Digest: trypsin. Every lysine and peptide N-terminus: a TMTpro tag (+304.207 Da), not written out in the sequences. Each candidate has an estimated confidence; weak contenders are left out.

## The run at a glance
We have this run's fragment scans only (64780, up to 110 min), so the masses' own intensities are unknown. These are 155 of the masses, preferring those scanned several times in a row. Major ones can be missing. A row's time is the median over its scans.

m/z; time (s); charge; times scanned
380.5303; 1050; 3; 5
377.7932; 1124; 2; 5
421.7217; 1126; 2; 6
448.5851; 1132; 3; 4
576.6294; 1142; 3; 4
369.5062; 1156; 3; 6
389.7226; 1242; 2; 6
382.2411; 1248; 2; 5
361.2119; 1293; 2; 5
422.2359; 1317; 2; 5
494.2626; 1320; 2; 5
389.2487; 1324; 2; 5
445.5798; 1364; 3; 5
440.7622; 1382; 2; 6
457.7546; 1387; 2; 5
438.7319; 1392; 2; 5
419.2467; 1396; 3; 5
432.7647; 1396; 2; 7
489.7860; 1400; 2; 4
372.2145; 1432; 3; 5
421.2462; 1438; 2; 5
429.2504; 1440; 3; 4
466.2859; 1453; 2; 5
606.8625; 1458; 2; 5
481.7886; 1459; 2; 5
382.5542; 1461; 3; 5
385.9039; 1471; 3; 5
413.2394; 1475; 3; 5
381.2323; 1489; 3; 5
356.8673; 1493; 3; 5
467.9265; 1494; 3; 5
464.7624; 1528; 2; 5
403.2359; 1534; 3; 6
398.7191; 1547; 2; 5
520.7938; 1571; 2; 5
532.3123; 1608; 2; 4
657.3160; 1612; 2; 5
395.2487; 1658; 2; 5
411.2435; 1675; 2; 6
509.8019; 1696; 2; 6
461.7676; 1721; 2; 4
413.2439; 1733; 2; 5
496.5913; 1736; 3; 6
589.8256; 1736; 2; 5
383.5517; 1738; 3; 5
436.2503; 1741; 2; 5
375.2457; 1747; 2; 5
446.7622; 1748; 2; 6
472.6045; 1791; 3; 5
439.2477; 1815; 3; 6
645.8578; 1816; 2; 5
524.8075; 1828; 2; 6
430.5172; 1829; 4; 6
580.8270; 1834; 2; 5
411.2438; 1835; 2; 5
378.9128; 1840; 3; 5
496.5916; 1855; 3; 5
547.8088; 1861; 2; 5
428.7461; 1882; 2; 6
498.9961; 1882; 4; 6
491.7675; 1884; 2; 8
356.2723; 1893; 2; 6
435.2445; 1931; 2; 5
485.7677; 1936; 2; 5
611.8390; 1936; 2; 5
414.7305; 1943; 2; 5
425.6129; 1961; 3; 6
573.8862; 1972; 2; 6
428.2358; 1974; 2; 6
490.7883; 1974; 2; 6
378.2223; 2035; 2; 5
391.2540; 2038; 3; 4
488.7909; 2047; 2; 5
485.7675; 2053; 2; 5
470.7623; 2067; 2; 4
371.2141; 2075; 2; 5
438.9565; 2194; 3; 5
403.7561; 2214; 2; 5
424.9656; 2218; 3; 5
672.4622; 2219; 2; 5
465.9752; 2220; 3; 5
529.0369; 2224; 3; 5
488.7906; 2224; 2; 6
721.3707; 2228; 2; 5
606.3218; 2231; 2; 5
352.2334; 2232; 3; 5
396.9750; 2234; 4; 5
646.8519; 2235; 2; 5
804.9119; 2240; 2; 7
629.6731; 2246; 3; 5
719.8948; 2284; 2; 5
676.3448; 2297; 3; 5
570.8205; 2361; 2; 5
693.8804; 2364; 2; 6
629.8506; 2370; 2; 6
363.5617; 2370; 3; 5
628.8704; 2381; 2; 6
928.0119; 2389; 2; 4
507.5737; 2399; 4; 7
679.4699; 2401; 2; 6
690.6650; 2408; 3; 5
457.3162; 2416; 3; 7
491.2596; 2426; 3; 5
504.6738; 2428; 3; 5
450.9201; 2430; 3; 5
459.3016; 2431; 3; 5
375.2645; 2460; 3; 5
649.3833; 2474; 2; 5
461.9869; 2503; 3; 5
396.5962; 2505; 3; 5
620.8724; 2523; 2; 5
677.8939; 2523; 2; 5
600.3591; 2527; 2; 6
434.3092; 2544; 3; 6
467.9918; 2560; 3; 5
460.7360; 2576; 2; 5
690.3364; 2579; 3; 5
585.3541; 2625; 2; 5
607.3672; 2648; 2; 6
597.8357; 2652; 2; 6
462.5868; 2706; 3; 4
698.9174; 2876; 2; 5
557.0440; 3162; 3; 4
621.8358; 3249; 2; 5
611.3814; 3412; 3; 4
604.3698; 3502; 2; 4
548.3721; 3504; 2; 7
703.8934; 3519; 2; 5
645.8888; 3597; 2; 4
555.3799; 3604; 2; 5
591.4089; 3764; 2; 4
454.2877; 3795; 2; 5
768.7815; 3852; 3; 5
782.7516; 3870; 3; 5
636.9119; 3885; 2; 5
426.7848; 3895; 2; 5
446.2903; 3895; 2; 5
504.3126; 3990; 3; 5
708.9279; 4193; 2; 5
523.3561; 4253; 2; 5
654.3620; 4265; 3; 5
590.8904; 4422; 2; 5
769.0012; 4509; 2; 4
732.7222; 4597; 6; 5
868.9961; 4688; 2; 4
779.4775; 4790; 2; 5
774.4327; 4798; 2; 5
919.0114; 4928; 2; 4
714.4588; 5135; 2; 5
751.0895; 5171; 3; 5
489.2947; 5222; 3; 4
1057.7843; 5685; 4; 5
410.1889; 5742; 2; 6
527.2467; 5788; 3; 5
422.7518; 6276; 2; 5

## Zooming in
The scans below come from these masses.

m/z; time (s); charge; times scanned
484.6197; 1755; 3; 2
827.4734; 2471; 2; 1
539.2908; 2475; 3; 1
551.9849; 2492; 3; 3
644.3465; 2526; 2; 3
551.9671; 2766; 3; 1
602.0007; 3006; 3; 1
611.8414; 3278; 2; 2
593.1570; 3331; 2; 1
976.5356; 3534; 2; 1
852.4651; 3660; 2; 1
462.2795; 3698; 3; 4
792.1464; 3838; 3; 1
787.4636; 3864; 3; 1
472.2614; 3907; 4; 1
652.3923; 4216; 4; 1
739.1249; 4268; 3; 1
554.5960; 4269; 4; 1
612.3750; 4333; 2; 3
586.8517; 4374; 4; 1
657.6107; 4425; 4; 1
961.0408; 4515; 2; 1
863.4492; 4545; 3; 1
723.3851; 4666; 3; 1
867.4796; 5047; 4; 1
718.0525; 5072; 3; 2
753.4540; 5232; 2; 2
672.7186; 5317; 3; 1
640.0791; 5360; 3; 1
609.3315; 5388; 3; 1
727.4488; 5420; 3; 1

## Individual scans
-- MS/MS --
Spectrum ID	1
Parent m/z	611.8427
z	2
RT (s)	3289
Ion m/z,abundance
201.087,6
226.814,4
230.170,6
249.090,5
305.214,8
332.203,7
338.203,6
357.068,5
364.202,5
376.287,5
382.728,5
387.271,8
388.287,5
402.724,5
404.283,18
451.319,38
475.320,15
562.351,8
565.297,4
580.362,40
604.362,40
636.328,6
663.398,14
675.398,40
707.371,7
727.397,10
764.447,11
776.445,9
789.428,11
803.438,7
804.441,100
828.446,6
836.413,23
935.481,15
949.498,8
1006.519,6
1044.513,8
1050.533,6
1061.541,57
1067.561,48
Candidate: EMAAEIVR [90%]
Fragment matches: 305.214 cleaved tag, 387.271 y(3), 565.297 b(2), 636.328 b(3), 707.371 b(4), 789.428 y(7), 836.413 b(5), 949.498 b(6)
Likely interfering peptide: VAEAEMATM[Oxidation]EK, 3+, precursor 611.99. Ions: 451.319 y(1), 475.320 b(2), 580.362 y(2), 604.362 b(3), 675.398 b(4), 727.397 y(3), 804.441 b(5), 828.446 y(4), 935.481 b(6), 1006.519 b(7)

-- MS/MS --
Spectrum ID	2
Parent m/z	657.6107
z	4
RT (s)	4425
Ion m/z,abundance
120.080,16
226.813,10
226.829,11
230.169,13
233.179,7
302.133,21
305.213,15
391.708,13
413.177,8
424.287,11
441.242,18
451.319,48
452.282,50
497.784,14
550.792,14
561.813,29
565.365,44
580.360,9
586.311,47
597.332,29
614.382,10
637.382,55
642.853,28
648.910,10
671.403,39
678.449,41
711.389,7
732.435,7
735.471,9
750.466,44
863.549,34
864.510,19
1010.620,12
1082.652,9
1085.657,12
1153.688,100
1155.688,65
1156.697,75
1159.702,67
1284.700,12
Candidate: QIWHSSGAIPGGSNFIGYK [90%]
Fragment matches: 120.080 imm F, 305.213 cleaved tag, 413.177 internal PGGSN, 451.319 y(1), 550.792 b(7)++, 586.311 b(8)++, 614.382 y(2), 642.853 b(9)++, 671.403 y(3), 732.435 b(3), 1284.700 b(9)

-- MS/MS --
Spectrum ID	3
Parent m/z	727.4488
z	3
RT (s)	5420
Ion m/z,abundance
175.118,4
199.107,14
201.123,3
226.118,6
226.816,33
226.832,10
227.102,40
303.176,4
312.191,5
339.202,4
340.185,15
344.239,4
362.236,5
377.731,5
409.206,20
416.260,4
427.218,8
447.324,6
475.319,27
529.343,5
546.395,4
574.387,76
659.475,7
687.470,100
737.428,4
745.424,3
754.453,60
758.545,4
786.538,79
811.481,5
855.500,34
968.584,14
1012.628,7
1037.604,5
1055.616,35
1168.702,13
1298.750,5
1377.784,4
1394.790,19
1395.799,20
Candidate: GIVLVPEISLTPQLIQR [65%]; or GLVLVPEISLTPQLIQR [35%]
Leucine and isoleucine cannot be told apart here.
Fragment matches, assuming the first: 175.118 y(1), 199.107 internal TP, 201.123 internal IS, 226.118 internal PQ, 227.102 internal PE, 303.176 y(2), 312.191 internal LTP, 339.202 internal PQL, 340.185 internal PEI, 362.236 b(1), 377.731 y(6)++, 416.260 y(3), 427.218 internal PEIS, 447.324 a(2), 475.319 b(2), 529.343 y(4), 546.395 a(3), 574.387 b(3), 659.475 a(4), 687.470 b(4), 737.428 y(6)-NH3, 754.453 y(6), 758.545 a(5), 786.538 b(5), 855.500 y(7), 968.584 y(8), 1012.628 b(7), 1037.604 y(9)-H2O, 1055.616 y(9), 1168.702 y(10), 1394.790 y(12), 1395.799 y(12) isotope

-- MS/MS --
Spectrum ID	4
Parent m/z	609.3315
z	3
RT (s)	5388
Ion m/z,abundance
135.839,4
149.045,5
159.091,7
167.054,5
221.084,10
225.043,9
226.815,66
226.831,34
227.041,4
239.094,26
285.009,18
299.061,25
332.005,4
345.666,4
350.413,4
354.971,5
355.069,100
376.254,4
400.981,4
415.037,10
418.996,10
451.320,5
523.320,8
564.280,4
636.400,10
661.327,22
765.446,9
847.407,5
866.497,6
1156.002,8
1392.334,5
Candidate: AFLETLWPEYPR [99%]
Fragment matches: 159.091 imm W, 376.254 b(1), 523.320 b(2), 564.280 y(4), 636.400 b(3), 661.327 y(5), 765.446 b(4), 847.407 y(6), 866.497 b(5)

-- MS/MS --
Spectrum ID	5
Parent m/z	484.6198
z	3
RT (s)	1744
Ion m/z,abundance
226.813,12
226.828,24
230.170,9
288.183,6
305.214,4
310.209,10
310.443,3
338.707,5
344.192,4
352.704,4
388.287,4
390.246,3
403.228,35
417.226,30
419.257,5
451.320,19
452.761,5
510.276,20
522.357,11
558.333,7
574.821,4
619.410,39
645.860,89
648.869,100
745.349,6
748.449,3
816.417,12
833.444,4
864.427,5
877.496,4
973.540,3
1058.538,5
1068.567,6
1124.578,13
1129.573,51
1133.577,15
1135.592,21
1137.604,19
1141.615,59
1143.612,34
Candidate: GGREEPAK [99%]
Fragment matches: 288.183 b(3)++, 305.214 cleaved tag, 310.209 y(3)++, 344.192 b(4)-NH3++, 352.704 b(4)++, 417.226 b(5)++, 419.257 b(2), 451.320 y(1), 522.357 y(2), 558.333 b(3)-NH3, 619.410 y(3), 748.449 y(4), 816.417 b(5)-NH3, 833.444 b(5), 877.496 y(5)

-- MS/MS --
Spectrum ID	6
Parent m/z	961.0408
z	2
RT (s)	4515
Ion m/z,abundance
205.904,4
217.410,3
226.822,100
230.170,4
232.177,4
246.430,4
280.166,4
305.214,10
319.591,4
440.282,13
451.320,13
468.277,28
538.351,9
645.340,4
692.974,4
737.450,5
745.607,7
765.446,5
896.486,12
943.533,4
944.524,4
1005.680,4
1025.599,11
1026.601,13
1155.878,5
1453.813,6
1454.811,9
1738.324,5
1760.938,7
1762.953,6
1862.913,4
Candidate: YPTVMPLNYSK [99%]
Fragment matches: 305.214 cleaved tag, 440.282 a(1), 451.320 y(1), 468.277 b(1), 538.351 y(2), 737.450 a(4), 765.446 b(4), 896.486 b(5), 1025.599 y(6), 1026.601 y(6) isotope, 1453.813 y(10), 1454.811 y(10) isotope

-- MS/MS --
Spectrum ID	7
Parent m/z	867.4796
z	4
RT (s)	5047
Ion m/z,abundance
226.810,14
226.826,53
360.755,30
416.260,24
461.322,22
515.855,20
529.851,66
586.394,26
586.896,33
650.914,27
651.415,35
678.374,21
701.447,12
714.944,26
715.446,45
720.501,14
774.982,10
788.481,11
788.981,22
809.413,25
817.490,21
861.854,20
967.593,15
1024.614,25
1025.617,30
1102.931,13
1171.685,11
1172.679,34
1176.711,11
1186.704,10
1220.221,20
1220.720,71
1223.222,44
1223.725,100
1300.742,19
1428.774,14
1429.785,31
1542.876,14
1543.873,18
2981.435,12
Candidate: NSTAMLTTFNEVNMKPIMDLRK [60%]
Fragment matches: 360.755 y(3)++, 678.374 b(4), 720.501 y(3), 809.413 b(5), 1176.711 y(7)
Likely interfering peptide: KLAHIEQFGPILVEGLAR, 3+, precursor 867.19. Ions: 416.260 y(4), 967.593 y(9), 1024.614 y(10), 1171.685 y(11), 1428.774 y(13)

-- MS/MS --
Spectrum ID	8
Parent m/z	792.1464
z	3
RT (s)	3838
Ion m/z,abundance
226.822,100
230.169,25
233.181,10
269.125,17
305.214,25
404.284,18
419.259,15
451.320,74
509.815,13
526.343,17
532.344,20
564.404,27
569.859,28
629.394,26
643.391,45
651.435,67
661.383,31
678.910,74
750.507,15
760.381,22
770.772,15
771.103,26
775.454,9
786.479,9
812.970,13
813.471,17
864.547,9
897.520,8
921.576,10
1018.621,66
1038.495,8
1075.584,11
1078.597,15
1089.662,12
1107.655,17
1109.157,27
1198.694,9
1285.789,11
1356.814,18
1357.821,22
Candidate: VKNTSFAPGNVSIK [99%]
Fragment matches: 269.125 internal PGN, 305.214 cleaved tag, 404.284 b(1), 451.320 y(1), 509.815 y(7)++, 526.343 b(4)++, 564.404 y(2), 569.859 b(5)++, 643.391 b(6)++, 651.435 y(3), 678.910 b(7)++, 750.507 y(4), 786.479 prec-NH3+++, 812.970 b(10)++, 813.471 b(10)++ isotope, 864.547 y(5), 921.576 y(6), 1018.621 y(7), 1089.662 y(8), 1285.789 b(6), 1356.814 b(7), 1357.821 b(7) isotope

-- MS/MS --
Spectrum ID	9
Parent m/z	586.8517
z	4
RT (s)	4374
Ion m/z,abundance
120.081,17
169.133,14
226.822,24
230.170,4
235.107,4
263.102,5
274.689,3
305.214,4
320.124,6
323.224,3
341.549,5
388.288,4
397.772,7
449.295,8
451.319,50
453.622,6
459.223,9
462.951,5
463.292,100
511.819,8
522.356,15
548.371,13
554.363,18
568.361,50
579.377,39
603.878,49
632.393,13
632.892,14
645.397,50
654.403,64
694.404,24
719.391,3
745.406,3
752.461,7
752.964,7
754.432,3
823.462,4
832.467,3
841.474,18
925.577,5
Candidate: KGMPIATPVFDGAK [99%]
Fragment matches: 120.081 imm F, 235.107 internal FD-CO, 263.102 internal FD, 305.214 cleaved tag, 320.124 internal FDG, 397.772 b(2)++, 451.319 y(1), 459.223 internal PVFD, 463.292 b(3)++, 511.819 b(4)++, 522.356 y(2), 568.361 b(5)++, 579.377 y(3), 603.878 b(6)++, 645.397 b(7)-H2O++, 654.403 b(7)++, 694.404 y(4), 752.461 b(9)++, 752.964 b(9)++ isotope, 823.462 y(5)-H2O, 841.474 y(5), 925.577 b(3)

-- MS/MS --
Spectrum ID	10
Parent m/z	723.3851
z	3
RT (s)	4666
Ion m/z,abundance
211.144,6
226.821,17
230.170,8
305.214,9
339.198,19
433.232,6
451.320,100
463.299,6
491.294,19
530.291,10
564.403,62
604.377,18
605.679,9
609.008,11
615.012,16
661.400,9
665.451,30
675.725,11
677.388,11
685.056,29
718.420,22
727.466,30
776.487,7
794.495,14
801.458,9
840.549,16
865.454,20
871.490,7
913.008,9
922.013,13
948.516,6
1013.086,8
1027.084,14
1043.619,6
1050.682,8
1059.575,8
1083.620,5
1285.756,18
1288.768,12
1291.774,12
Candidate: WLGGM[Oxidation]M[Oxidation]TNFETIK [99%]
Fragment matches: 305.214 cleaved tag, 451.320 y(1), 463.299 a(1), 491.294 b(1), 564.403 y(2), 604.377 b(2), 661.400 b(3), 665.451 y(3), 718.420 b(4), 776.487 y(4)-H2O, 794.495 y(4), 801.458 b(5)-CH4SO, 865.454 b(5)
Likely interfering peptide: TRDPAVDKYSTPLLYLK, 4+, precursor 723.93. Ions: 677.388 b(3), 727.466 y(3), 840.549 y(4), 1050.682 y(6), 1059.575 b(7)

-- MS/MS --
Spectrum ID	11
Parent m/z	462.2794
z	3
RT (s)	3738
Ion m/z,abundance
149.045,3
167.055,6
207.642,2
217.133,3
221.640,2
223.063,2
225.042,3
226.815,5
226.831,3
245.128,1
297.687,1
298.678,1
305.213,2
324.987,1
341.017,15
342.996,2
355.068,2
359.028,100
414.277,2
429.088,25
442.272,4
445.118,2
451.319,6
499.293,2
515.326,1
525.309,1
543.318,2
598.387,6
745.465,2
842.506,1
Candidate: unidentified

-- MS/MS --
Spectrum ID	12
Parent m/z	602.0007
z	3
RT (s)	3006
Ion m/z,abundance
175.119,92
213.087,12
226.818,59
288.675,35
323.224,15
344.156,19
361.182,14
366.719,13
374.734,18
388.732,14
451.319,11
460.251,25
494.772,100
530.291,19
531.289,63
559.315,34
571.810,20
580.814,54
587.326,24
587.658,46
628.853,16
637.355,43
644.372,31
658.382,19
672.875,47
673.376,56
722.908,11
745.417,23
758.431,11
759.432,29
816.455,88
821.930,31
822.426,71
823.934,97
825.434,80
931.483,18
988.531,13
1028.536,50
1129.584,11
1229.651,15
Candidate: RDVTPDATLAVADR [99%]
Fragment matches: 175.119 y(1), 213.087 internal PD, 288.675 b(2)++, 344.156 y(3)-NH3, 361.182 y(3), 388.732 b(4)++, 460.251 y(4), 494.772 b(6)++, 530.291 b(7)++, 531.289 y(5), 559.315 b(2)-NH3, 571.810 b(8)-H2O++, 580.814 b(8)++, 637.355 b(9)++, 644.372 y(6), 658.382 b(3)-NH3, 672.875 b(10)++, 673.376 b(10)++ isotope, 745.417 y(7), 759.432 b(4)-NH3, 816.455 y(8), 931.483 y(9), 988.531 b(6), 1028.536 y(10), 1129.584 y(11)

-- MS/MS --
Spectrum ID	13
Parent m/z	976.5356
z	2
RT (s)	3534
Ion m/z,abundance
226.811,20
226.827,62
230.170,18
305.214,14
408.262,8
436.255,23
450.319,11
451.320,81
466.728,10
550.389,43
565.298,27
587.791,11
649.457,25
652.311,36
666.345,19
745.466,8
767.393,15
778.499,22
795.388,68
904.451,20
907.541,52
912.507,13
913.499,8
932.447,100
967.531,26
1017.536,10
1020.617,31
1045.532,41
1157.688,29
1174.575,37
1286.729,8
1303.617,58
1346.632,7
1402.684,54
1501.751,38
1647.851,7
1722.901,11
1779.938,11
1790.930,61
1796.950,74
Candidate: METEHIEEVVK [99%]
Fragment matches: 305.214 cleaved tag, 408.262 a(1), 436.255 b(1), 451.320 y(1), 466.728 b(5)++, 550.389 y(2), 565.298 b(2), 587.791 b(7)++, 649.457 y(3), 652.311 b(8)++, 666.345 b(3), 767.393 a(4), 778.499 y(4), 795.388 b(4), 904.451 a(5), 907.541 y(5), 932.447 b(5), 967.531 prec-H2O++, 1017.536 a(6), 1020.617 y(6), 1045.532 b(6), 1157.688 y(7), 1174.575 b(7), 1286.729 y(8), 1303.617 b(8), 1402.684 b(9), 1501.751 b(10)

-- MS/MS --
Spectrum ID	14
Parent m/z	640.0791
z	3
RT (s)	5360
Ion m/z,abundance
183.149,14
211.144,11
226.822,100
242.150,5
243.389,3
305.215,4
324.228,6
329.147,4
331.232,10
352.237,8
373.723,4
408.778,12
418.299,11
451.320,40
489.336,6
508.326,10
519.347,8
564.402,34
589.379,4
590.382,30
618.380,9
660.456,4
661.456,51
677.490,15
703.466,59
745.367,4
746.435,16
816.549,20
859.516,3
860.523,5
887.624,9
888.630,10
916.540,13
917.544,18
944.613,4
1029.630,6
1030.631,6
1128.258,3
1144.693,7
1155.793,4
Candidate: TLALLQAELPLK [99%]
Fragment matches: 183.149 internal LP-CO, 211.144 internal LP, 242.150 internal LQ, 305.215 cleaved tag, 324.228 internal LPL, 329.147 internal QAE, 331.232 y(3)++, 451.320 y(1), 519.347 b(2), 564.402 y(2), 590.382 b(3), 661.456 y(3), 703.466 b(4), 816.549 b(5), 944.613 b(6), 1144.693 b(8)
Likely interfering peptide: IAEQIGLPIIIK, 3+, precursor 639.42. Ions: 489.336 b(2), 618.380 b(3), 677.490 y(3), 746.435 b(4), 859.516 b(5), 887.624 y(5), 916.540 b(6), 1029.630 b(7)

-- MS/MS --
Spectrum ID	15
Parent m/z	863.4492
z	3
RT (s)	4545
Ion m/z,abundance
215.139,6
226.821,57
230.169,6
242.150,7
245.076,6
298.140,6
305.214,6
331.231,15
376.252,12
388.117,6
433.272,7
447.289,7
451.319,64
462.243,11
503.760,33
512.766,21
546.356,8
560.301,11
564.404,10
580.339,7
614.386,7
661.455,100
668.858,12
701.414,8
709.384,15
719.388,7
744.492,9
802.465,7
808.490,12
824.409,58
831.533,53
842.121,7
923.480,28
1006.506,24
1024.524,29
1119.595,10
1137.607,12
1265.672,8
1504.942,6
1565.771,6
Candidate: AGFEDVTLQAADEEM[Oxidation]PLK [99%]
Fragment matches: 215.139 internal TL, 242.150 internal LQ, 245.076 internal ED, 305.214 cleaved tag, 331.231 y(3)++, 376.252 b(1), 433.272 b(2), 451.319 y(1), 564.404 y(2), 580.339 b(3), 661.455 y(3), 709.384 b(4), 744.492 y(4)-CH4SO, 808.490 y(4), 824.409 b(5), 842.121 prec-CH4SO+++, 923.480 b(6), 1006.506 b(7)-H2O, 1024.524 b(7), 1119.595 b(8)-H2O, 1137.607 b(8), 1265.672 b(9)

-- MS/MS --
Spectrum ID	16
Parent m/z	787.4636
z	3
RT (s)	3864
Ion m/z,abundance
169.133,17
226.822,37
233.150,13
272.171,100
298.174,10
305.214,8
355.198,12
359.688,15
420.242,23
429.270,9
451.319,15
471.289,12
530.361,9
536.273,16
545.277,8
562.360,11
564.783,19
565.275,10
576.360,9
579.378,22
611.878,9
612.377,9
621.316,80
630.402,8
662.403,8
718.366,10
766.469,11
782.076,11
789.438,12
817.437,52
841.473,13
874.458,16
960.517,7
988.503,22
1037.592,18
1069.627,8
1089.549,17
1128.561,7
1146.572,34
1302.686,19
Relative to scan 9, this peptide measures about 15.99 Da heavier. The peaks in common include scan 9's y(1), y(3) and y(5). Shifted by that mass, divided by the ion's charge: that scan's b(3)++ to 471.289, b(5)++ to 576.360, b(6)++ to 611.878, b(7)++ to 662.403.
Candidate: KGM[Oxidation]PIATPVFDGAK [99%]
Fragment matches: 305.214 cleaved tag, 451.319 y(1), 471.289 b(3)++, 576.360 b(5)++, 579.378 y(3), 611.878 b(6)++, 612.377 b(6)++ isotope, 662.403 b(7)++, 841.473 y(5), 1037.592 y(7)
Likely interfering peptide: GSGDPVGNTGPVTI, 2+, precursor 787.92. Ions: 233.150 y(2), 429.270 y(4), 621.316 b(4), 718.366 b(5), 817.437 b(6), 874.458 b(7), 988.503 b(8), 1089.549 b(9), 1146.572 b(10)

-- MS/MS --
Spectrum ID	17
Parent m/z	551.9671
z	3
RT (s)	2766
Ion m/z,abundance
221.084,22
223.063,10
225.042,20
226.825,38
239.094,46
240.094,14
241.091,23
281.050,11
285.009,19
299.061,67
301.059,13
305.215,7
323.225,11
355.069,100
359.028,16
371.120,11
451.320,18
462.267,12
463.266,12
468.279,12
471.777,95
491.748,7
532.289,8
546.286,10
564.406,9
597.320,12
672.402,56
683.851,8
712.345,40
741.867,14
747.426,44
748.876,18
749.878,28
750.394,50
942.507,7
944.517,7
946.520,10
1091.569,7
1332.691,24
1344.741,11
Candidate: YEDNRPLSSIR [99%]
Fragment matches: 305.215 cleaved tag, 462.267 y(4), 463.266 y(8)-NH3++, 468.279 b(1), 471.777 y(8)++, 491.748 b(5)++, 546.286 prec-NH3+++, 597.320 b(2), 672.402 y(6), 683.851 b(9)++, 712.345 b(3)

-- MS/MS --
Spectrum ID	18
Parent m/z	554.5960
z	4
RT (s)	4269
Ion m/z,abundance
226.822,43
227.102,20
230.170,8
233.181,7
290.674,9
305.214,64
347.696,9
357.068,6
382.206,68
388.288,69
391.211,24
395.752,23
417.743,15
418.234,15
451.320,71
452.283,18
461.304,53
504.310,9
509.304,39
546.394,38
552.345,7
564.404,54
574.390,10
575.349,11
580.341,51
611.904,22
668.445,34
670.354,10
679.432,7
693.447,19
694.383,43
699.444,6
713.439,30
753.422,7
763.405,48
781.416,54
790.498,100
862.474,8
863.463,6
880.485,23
Candidate: FGANSVLKPEIK [99%]
Fragment matches: 227.102 internal PE, 305.214 cleaved tag, 395.752 y(4)++, 451.320 y(1), 452.283 b(1), 509.304 b(2), 546.394 y(2)-H2O, 552.345 a(3), 564.404 y(2), 580.341 b(3), 611.904 y(5)++, 668.445 y(6)++, 693.447 y(3), 694.383 b(4), 713.439 b(8)++, 753.422 a(5), 763.405 b(5)-H2O, 781.416 b(5), 790.498 y(4), 862.474 b(6)-H2O, 863.463 b(6)-NH3, 880.485 b(6)

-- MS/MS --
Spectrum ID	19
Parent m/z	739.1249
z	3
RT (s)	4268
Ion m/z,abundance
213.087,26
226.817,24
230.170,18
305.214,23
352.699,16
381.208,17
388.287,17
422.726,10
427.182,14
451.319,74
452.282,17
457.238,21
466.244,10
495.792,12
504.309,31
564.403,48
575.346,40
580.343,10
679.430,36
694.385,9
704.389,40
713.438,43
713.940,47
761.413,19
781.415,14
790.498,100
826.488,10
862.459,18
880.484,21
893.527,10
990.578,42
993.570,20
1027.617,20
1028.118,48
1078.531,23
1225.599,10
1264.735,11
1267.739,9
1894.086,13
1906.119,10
The same neutral mass as scan 18, in a different charge state and at about the same time. The peaks in common include scan 18's b(3), b(4), b(5), b(6), b(8)++, y(1), y(2) and y(4).
Candidate: FGANSVLKPEIK [99%]
Fragment matches: 305.214 cleaved tag, 451.319 y(1), 452.282 b(1), 564.403 y(2), 580.343 b(3), 694.385 b(4), 713.438 b(8)++, 713.940 b(8)++ isotope, 781.415 b(5), 790.498 y(4), 826.488 b(10)++, 880.484 b(6), 993.570 b(7)
Likely interfering peptide: GAAAEGTSEFPDVDLK, 3+, precursor 739.06. Ions: 504.309 b(3), 575.346 b(4), 679.430 y(3), 704.389 b(5), 761.413 b(6), 862.459 b(7), 893.527 y(5), 990.578 y(6), 1078.531 b(9), 1225.599 b(10)

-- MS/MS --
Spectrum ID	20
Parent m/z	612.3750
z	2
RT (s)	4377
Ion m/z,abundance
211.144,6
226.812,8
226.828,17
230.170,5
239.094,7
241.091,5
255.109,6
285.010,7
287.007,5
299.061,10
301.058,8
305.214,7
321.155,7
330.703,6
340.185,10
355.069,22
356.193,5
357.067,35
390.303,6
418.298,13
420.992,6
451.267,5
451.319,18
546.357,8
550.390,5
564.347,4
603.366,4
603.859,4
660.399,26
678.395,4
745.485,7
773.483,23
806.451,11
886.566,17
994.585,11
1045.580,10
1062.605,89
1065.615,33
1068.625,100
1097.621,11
Candidate: LQNLLYR [99%]
Fragment matches: 305.214 cleaved tag, 321.155 y(2)-NH3, 356.193 internal QNL, 390.303 a(1), 418.298 b(1), 451.267 y(3), 546.357 b(2), 564.347 y(4), 603.366 prec-H2O++, 603.859 prec-NH3++, 660.399 b(3), 678.395 y(5), 745.485 a(4), 773.483 b(4), 806.451 y(6), 886.566 b(5)

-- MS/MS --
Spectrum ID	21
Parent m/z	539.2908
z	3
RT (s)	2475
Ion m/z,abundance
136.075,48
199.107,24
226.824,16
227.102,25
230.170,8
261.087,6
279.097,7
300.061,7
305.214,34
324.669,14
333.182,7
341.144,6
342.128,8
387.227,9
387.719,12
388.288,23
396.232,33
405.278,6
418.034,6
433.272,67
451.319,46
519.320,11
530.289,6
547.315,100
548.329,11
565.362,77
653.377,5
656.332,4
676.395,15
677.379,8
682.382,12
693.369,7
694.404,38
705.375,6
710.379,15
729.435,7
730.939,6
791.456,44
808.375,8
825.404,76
Candidate: QNYDPENK [99%]
Fragment matches: 136.075 imm Y, 199.107 internal PE-CO, 227.102 internal PE, 279.097 internal YD, 305.214 cleaved tag, 341.144 internal PEN, 342.128 internal DPE, 387.227 y(4)-H2O++, 387.719 y(4)-NH3++, 396.232 y(4)++, 405.278 a(1), 433.272 b(1), 451.319 y(1), 519.320 a(2), 530.289 b(2)-NH3, 547.315 b(2), 565.362 y(2), 676.395 y(3)-H2O, 677.379 y(3)-NH3, 682.382 a(3), 694.404 y(3), 710.379 b(3), 791.456 y(4), 808.375 b(4)-NH3, 825.404 b(4)

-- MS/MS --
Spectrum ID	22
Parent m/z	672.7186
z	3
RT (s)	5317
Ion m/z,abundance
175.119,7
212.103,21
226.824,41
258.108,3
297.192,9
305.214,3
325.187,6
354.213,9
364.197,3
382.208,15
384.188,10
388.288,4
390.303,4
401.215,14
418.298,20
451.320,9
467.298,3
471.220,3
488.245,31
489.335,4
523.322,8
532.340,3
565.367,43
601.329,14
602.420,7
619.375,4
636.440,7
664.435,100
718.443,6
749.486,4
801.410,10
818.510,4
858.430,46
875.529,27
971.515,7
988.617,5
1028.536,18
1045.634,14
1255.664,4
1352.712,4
Candidate: LFVPGGLGLGEALSPER [99%]
Fragment matches: 175.119 y(1), 212.103 internal PGG, 258.108 internal GEA, 305.214 cleaved tag, 325.187 internal PGGL, 382.208 internal PGGLG, 384.188 y(3)-NH3, 390.303 a(1), 401.215 y(3), 418.298 b(1), 471.220 y(4)-NH3, 488.245 y(4), 565.367 b(2), 601.329 y(5), 636.440 a(3), 664.435 b(3), 801.410 y(7), 818.510 b(5), 858.430 y(8), 875.529 b(6), 971.515 y(9), 988.617 b(7), 1028.536 y(10), 1045.634 b(8), 1255.664 y(13), 1352.712 y(14)

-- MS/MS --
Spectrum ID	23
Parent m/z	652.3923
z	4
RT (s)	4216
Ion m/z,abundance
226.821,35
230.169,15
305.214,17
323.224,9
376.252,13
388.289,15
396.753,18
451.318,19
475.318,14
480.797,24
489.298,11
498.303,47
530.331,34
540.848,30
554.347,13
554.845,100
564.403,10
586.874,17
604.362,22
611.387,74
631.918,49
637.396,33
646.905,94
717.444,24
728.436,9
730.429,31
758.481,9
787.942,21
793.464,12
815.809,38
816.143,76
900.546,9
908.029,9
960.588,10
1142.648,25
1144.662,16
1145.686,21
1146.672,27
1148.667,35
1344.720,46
Candidate: AVELLKPYYEANKR [90%]
Fragment matches: 305.214 cleaved tag, 376.252 b(1), 396.753 y(4)++, 475.318 b(2), 604.362 b(3), 631.918 b(6)++, 717.444 b(4), 908.029 b(10)++, 1344.720 y(8)

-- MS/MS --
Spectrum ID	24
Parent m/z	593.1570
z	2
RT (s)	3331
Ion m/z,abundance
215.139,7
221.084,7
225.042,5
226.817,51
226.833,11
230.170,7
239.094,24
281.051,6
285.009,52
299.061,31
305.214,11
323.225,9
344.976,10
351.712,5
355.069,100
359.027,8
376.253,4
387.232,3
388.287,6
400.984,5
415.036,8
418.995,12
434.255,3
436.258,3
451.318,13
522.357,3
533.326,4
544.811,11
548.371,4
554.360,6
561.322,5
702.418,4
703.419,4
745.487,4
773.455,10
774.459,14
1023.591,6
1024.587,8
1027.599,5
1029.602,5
Candidate: unknown

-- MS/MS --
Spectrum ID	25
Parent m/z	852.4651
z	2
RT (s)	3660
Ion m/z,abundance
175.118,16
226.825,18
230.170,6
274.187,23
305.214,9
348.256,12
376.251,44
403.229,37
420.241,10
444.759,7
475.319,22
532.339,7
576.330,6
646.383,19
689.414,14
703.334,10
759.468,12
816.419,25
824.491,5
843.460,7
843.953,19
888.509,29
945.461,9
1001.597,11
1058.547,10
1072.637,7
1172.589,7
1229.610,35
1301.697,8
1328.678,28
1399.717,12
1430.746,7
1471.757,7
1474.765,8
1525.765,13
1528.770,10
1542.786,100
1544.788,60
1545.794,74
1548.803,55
Candidate: AVGNLELANDEVR [99%]
Fragment matches: 175.118 y(1), 274.187 y(2), 305.214 cleaved tag, 348.256 a(1), 376.251 b(1), 403.229 y(3), 475.319 b(2), 532.339 b(3), 646.383 b(4), 703.334 y(6), 759.468 b(5), 816.419 y(7), 843.460 prec-H2O++, 843.953 prec-NH3++, 888.509 b(6), 945.461 y(8), 1001.597 b(7), 1058.547 y(9), 1072.637 b(8), 1172.589 y(10), 1229.610 y(11), 1301.697 b(10), 1328.678 y(12), 1430.746 b(11)

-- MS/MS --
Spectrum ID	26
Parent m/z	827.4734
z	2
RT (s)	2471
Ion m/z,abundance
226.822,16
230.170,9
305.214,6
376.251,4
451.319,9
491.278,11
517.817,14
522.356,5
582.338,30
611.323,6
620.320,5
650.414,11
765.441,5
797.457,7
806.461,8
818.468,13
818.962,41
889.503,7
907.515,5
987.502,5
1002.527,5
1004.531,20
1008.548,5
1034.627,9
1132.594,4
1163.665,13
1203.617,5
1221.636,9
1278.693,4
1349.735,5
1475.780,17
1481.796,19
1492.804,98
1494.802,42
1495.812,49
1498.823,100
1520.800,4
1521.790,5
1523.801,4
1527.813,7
Candidate: ADELRDQAK [99%]
Fragment matches: 305.214 cleaved tag, 376.251 b(1), 451.319 y(1), 491.278 b(2), 517.817 y(6)++, 522.356 y(2), 582.338 y(7)++, 620.320 b(3), 650.414 y(3), 765.441 y(4), 818.468 prec-H2O++, 818.962 prec-NH3++, 889.503 b(5), 987.502 b(6)-NH3, 1004.531 b(6), 1034.627 y(6), 1132.594 b(7), 1163.665 y(7), 1203.617 b(8), 1278.693 y(8)

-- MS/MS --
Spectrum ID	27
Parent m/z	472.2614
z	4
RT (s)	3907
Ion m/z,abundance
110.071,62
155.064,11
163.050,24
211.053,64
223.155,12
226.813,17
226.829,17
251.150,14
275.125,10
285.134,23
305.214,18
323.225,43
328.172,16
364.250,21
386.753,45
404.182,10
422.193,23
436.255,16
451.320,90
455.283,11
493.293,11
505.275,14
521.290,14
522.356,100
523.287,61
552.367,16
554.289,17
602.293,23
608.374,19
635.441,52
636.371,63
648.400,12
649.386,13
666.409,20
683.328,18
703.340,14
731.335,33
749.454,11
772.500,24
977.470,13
Candidate: MGSEVFHHLAK plus a sodium ion in place of a proton (+21.982 Da), site not determined [85%]
Fragment matches: 110.071 imm H, 223.155 internal HL-CO, 251.150 internal HL, 275.125 internal HH, 285.134 internal FH, 305.214 cleaved tag, 386.753 y(4)++, 422.193 internal FHH, 436.255 b(1), 451.320 y(1), 455.283 y(5)++, 522.356 y(2), 635.441 y(3), 703.340 a(4), 731.335 b(4), 772.500 y(4), 977.470 b(6)

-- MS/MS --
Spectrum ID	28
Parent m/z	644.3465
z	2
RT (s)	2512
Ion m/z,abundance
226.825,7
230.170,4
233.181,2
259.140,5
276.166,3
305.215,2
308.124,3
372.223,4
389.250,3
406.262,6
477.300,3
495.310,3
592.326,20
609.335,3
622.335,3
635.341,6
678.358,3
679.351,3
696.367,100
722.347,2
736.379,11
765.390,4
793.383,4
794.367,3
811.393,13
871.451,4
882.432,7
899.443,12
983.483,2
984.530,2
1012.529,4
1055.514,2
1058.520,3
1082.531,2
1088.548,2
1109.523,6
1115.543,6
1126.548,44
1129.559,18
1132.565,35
Candidate: SADFSSLTR [30%]
Fragment matches: 259.140 y(2)-NH3, 276.166 y(2), 305.215 cleaved tag, 372.223 y(3)-NH3, 389.250 y(3), 635.341 prec-H2O++, 871.451 a(6), 899.443 b(6), 984.530 a(7), 1012.529 b(7)

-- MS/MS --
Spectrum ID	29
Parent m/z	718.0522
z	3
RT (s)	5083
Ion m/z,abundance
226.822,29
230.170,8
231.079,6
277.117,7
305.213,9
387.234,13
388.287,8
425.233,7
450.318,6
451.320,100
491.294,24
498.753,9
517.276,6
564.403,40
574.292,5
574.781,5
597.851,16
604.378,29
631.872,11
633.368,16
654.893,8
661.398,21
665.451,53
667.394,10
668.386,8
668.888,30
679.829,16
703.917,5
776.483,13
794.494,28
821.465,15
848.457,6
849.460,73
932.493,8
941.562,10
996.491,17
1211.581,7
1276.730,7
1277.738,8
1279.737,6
Relative to scan 10, the neutral mass is about 16.00 Da lighter. The peaks in common include that scan's b(1), b(2), b(3), y(1), y(2), y(3) and y(4). Shifted by that mass: that scan's b(5) to 849.460.
Candidate: WLGGMM[Oxidation]TNFETIK [99%]
Fragment matches: 277.117 internal FE, 305.213 cleaved tag, 451.320 y(1), 491.294 b(1), 564.403 y(2), 604.378 b(2), 661.398 b(3), 665.451 y(3), 776.483 y(4)-H2O, 794.494 y(4), 821.465 a(5), 849.460 b(5), 932.493 b(6)-CH4SO, 941.562 y(5), 996.491 b(6), 1211.581 b(8)

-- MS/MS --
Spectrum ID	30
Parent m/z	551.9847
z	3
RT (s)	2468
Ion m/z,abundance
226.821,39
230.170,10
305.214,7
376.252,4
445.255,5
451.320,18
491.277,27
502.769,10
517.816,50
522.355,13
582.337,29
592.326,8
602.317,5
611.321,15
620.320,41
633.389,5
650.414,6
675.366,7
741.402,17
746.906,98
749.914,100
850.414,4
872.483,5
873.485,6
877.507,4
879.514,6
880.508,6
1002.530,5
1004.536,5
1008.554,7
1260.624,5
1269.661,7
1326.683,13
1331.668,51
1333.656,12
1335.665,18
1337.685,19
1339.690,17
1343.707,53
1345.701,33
Same neutral mass as scan 26, at another charge and at about the same time. Recurring here: scan 26's b(2), b(3), b(6), y(1), y(2), y(3), y(6)++ and y(7)++.
Candidate: ADELRDQAK [99%]
Fragment matches: 305.214 cleaved tag, 376.252 b(1), 445.255 b(5)++, 451.320 y(1), 491.277 b(2), 502.769 b(6)++, 517.816 y(6)++, 522.355 y(2), 582.337 y(7)++, 592.326 a(3), 602.317 b(8)++, 620.320 b(3), 633.389 y(3)-NH3, 650.414 y(3), 872.483 b(5)-NH3, 1004.536 b(6)

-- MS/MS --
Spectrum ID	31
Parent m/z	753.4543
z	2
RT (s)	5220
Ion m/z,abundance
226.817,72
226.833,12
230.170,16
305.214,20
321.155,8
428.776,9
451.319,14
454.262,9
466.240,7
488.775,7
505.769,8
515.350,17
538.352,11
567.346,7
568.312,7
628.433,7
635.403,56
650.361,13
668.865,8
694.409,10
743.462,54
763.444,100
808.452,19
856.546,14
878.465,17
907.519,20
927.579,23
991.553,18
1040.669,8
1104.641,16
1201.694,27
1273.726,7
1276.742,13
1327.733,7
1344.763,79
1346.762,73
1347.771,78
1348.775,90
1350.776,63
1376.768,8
Candidate: PILDIALQYR [99%]
Fragment matches: 305.214 cleaved tag, 321.155 y(2)-NH3, 466.240 y(3), 515.350 b(2), 628.433 b(3), 650.361 y(5), 743.462 b(4), 763.444 y(6), 856.546 b(5), 878.465 y(7), 927.579 b(6), 991.553 y(8), 1040.669 b(7), 1104.641 y(9)

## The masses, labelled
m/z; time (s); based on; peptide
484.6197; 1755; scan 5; GGREEPAK
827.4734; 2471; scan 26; ADELRDQAK
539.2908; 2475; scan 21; QNYDPENK
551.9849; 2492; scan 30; ADELRDQAK
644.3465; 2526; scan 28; SADFSSLTR (only a guess)
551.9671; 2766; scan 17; YEDNRPLSSIR
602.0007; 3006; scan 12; RDVTPDATLAVADR
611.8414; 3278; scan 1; EMAAEIVR
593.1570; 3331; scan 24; unknown
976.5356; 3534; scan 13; METEHIEEVVK
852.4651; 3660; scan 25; AVGNLELANDEVR
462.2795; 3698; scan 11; unknown
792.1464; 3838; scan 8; VKNTSFAPGNVSIK
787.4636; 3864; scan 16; KGM[Oxidation]PIATPVFDGAK
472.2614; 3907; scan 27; MGSEVFHHLAK with a sodium ion in place of a proton (+21.982 Da); the site is not settled
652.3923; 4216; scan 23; AVELLKPYYEANKR
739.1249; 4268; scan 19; FGANSVLKPEIK
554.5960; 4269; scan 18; FGANSVLKPEIK
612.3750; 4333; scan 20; LQNLLYR
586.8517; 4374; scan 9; KGMPIATPVFDGAK
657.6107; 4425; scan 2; QIWHSSGAIPGGSNFIGYK
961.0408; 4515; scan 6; YPTVMPLNYSK
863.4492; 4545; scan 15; AGFEDVTLQAADEEM[Oxidation]PLK
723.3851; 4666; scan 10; WLGGM[Oxidation]M[Oxidation]TNFETIK
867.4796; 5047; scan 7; NSTAMLTTFNEVNMKPIMDLRK (uncertain)
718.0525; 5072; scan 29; WLGGMM[Oxidation]TNFETIK
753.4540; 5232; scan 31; PILDIALQYR
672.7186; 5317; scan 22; LFVPGGLGLGEALSPER
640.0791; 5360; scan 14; TLALLQAELPLK
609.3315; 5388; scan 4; AFLETLWPEYPR
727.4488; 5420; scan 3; GIVLVPEISLTPQLIQR (I or L uncertain)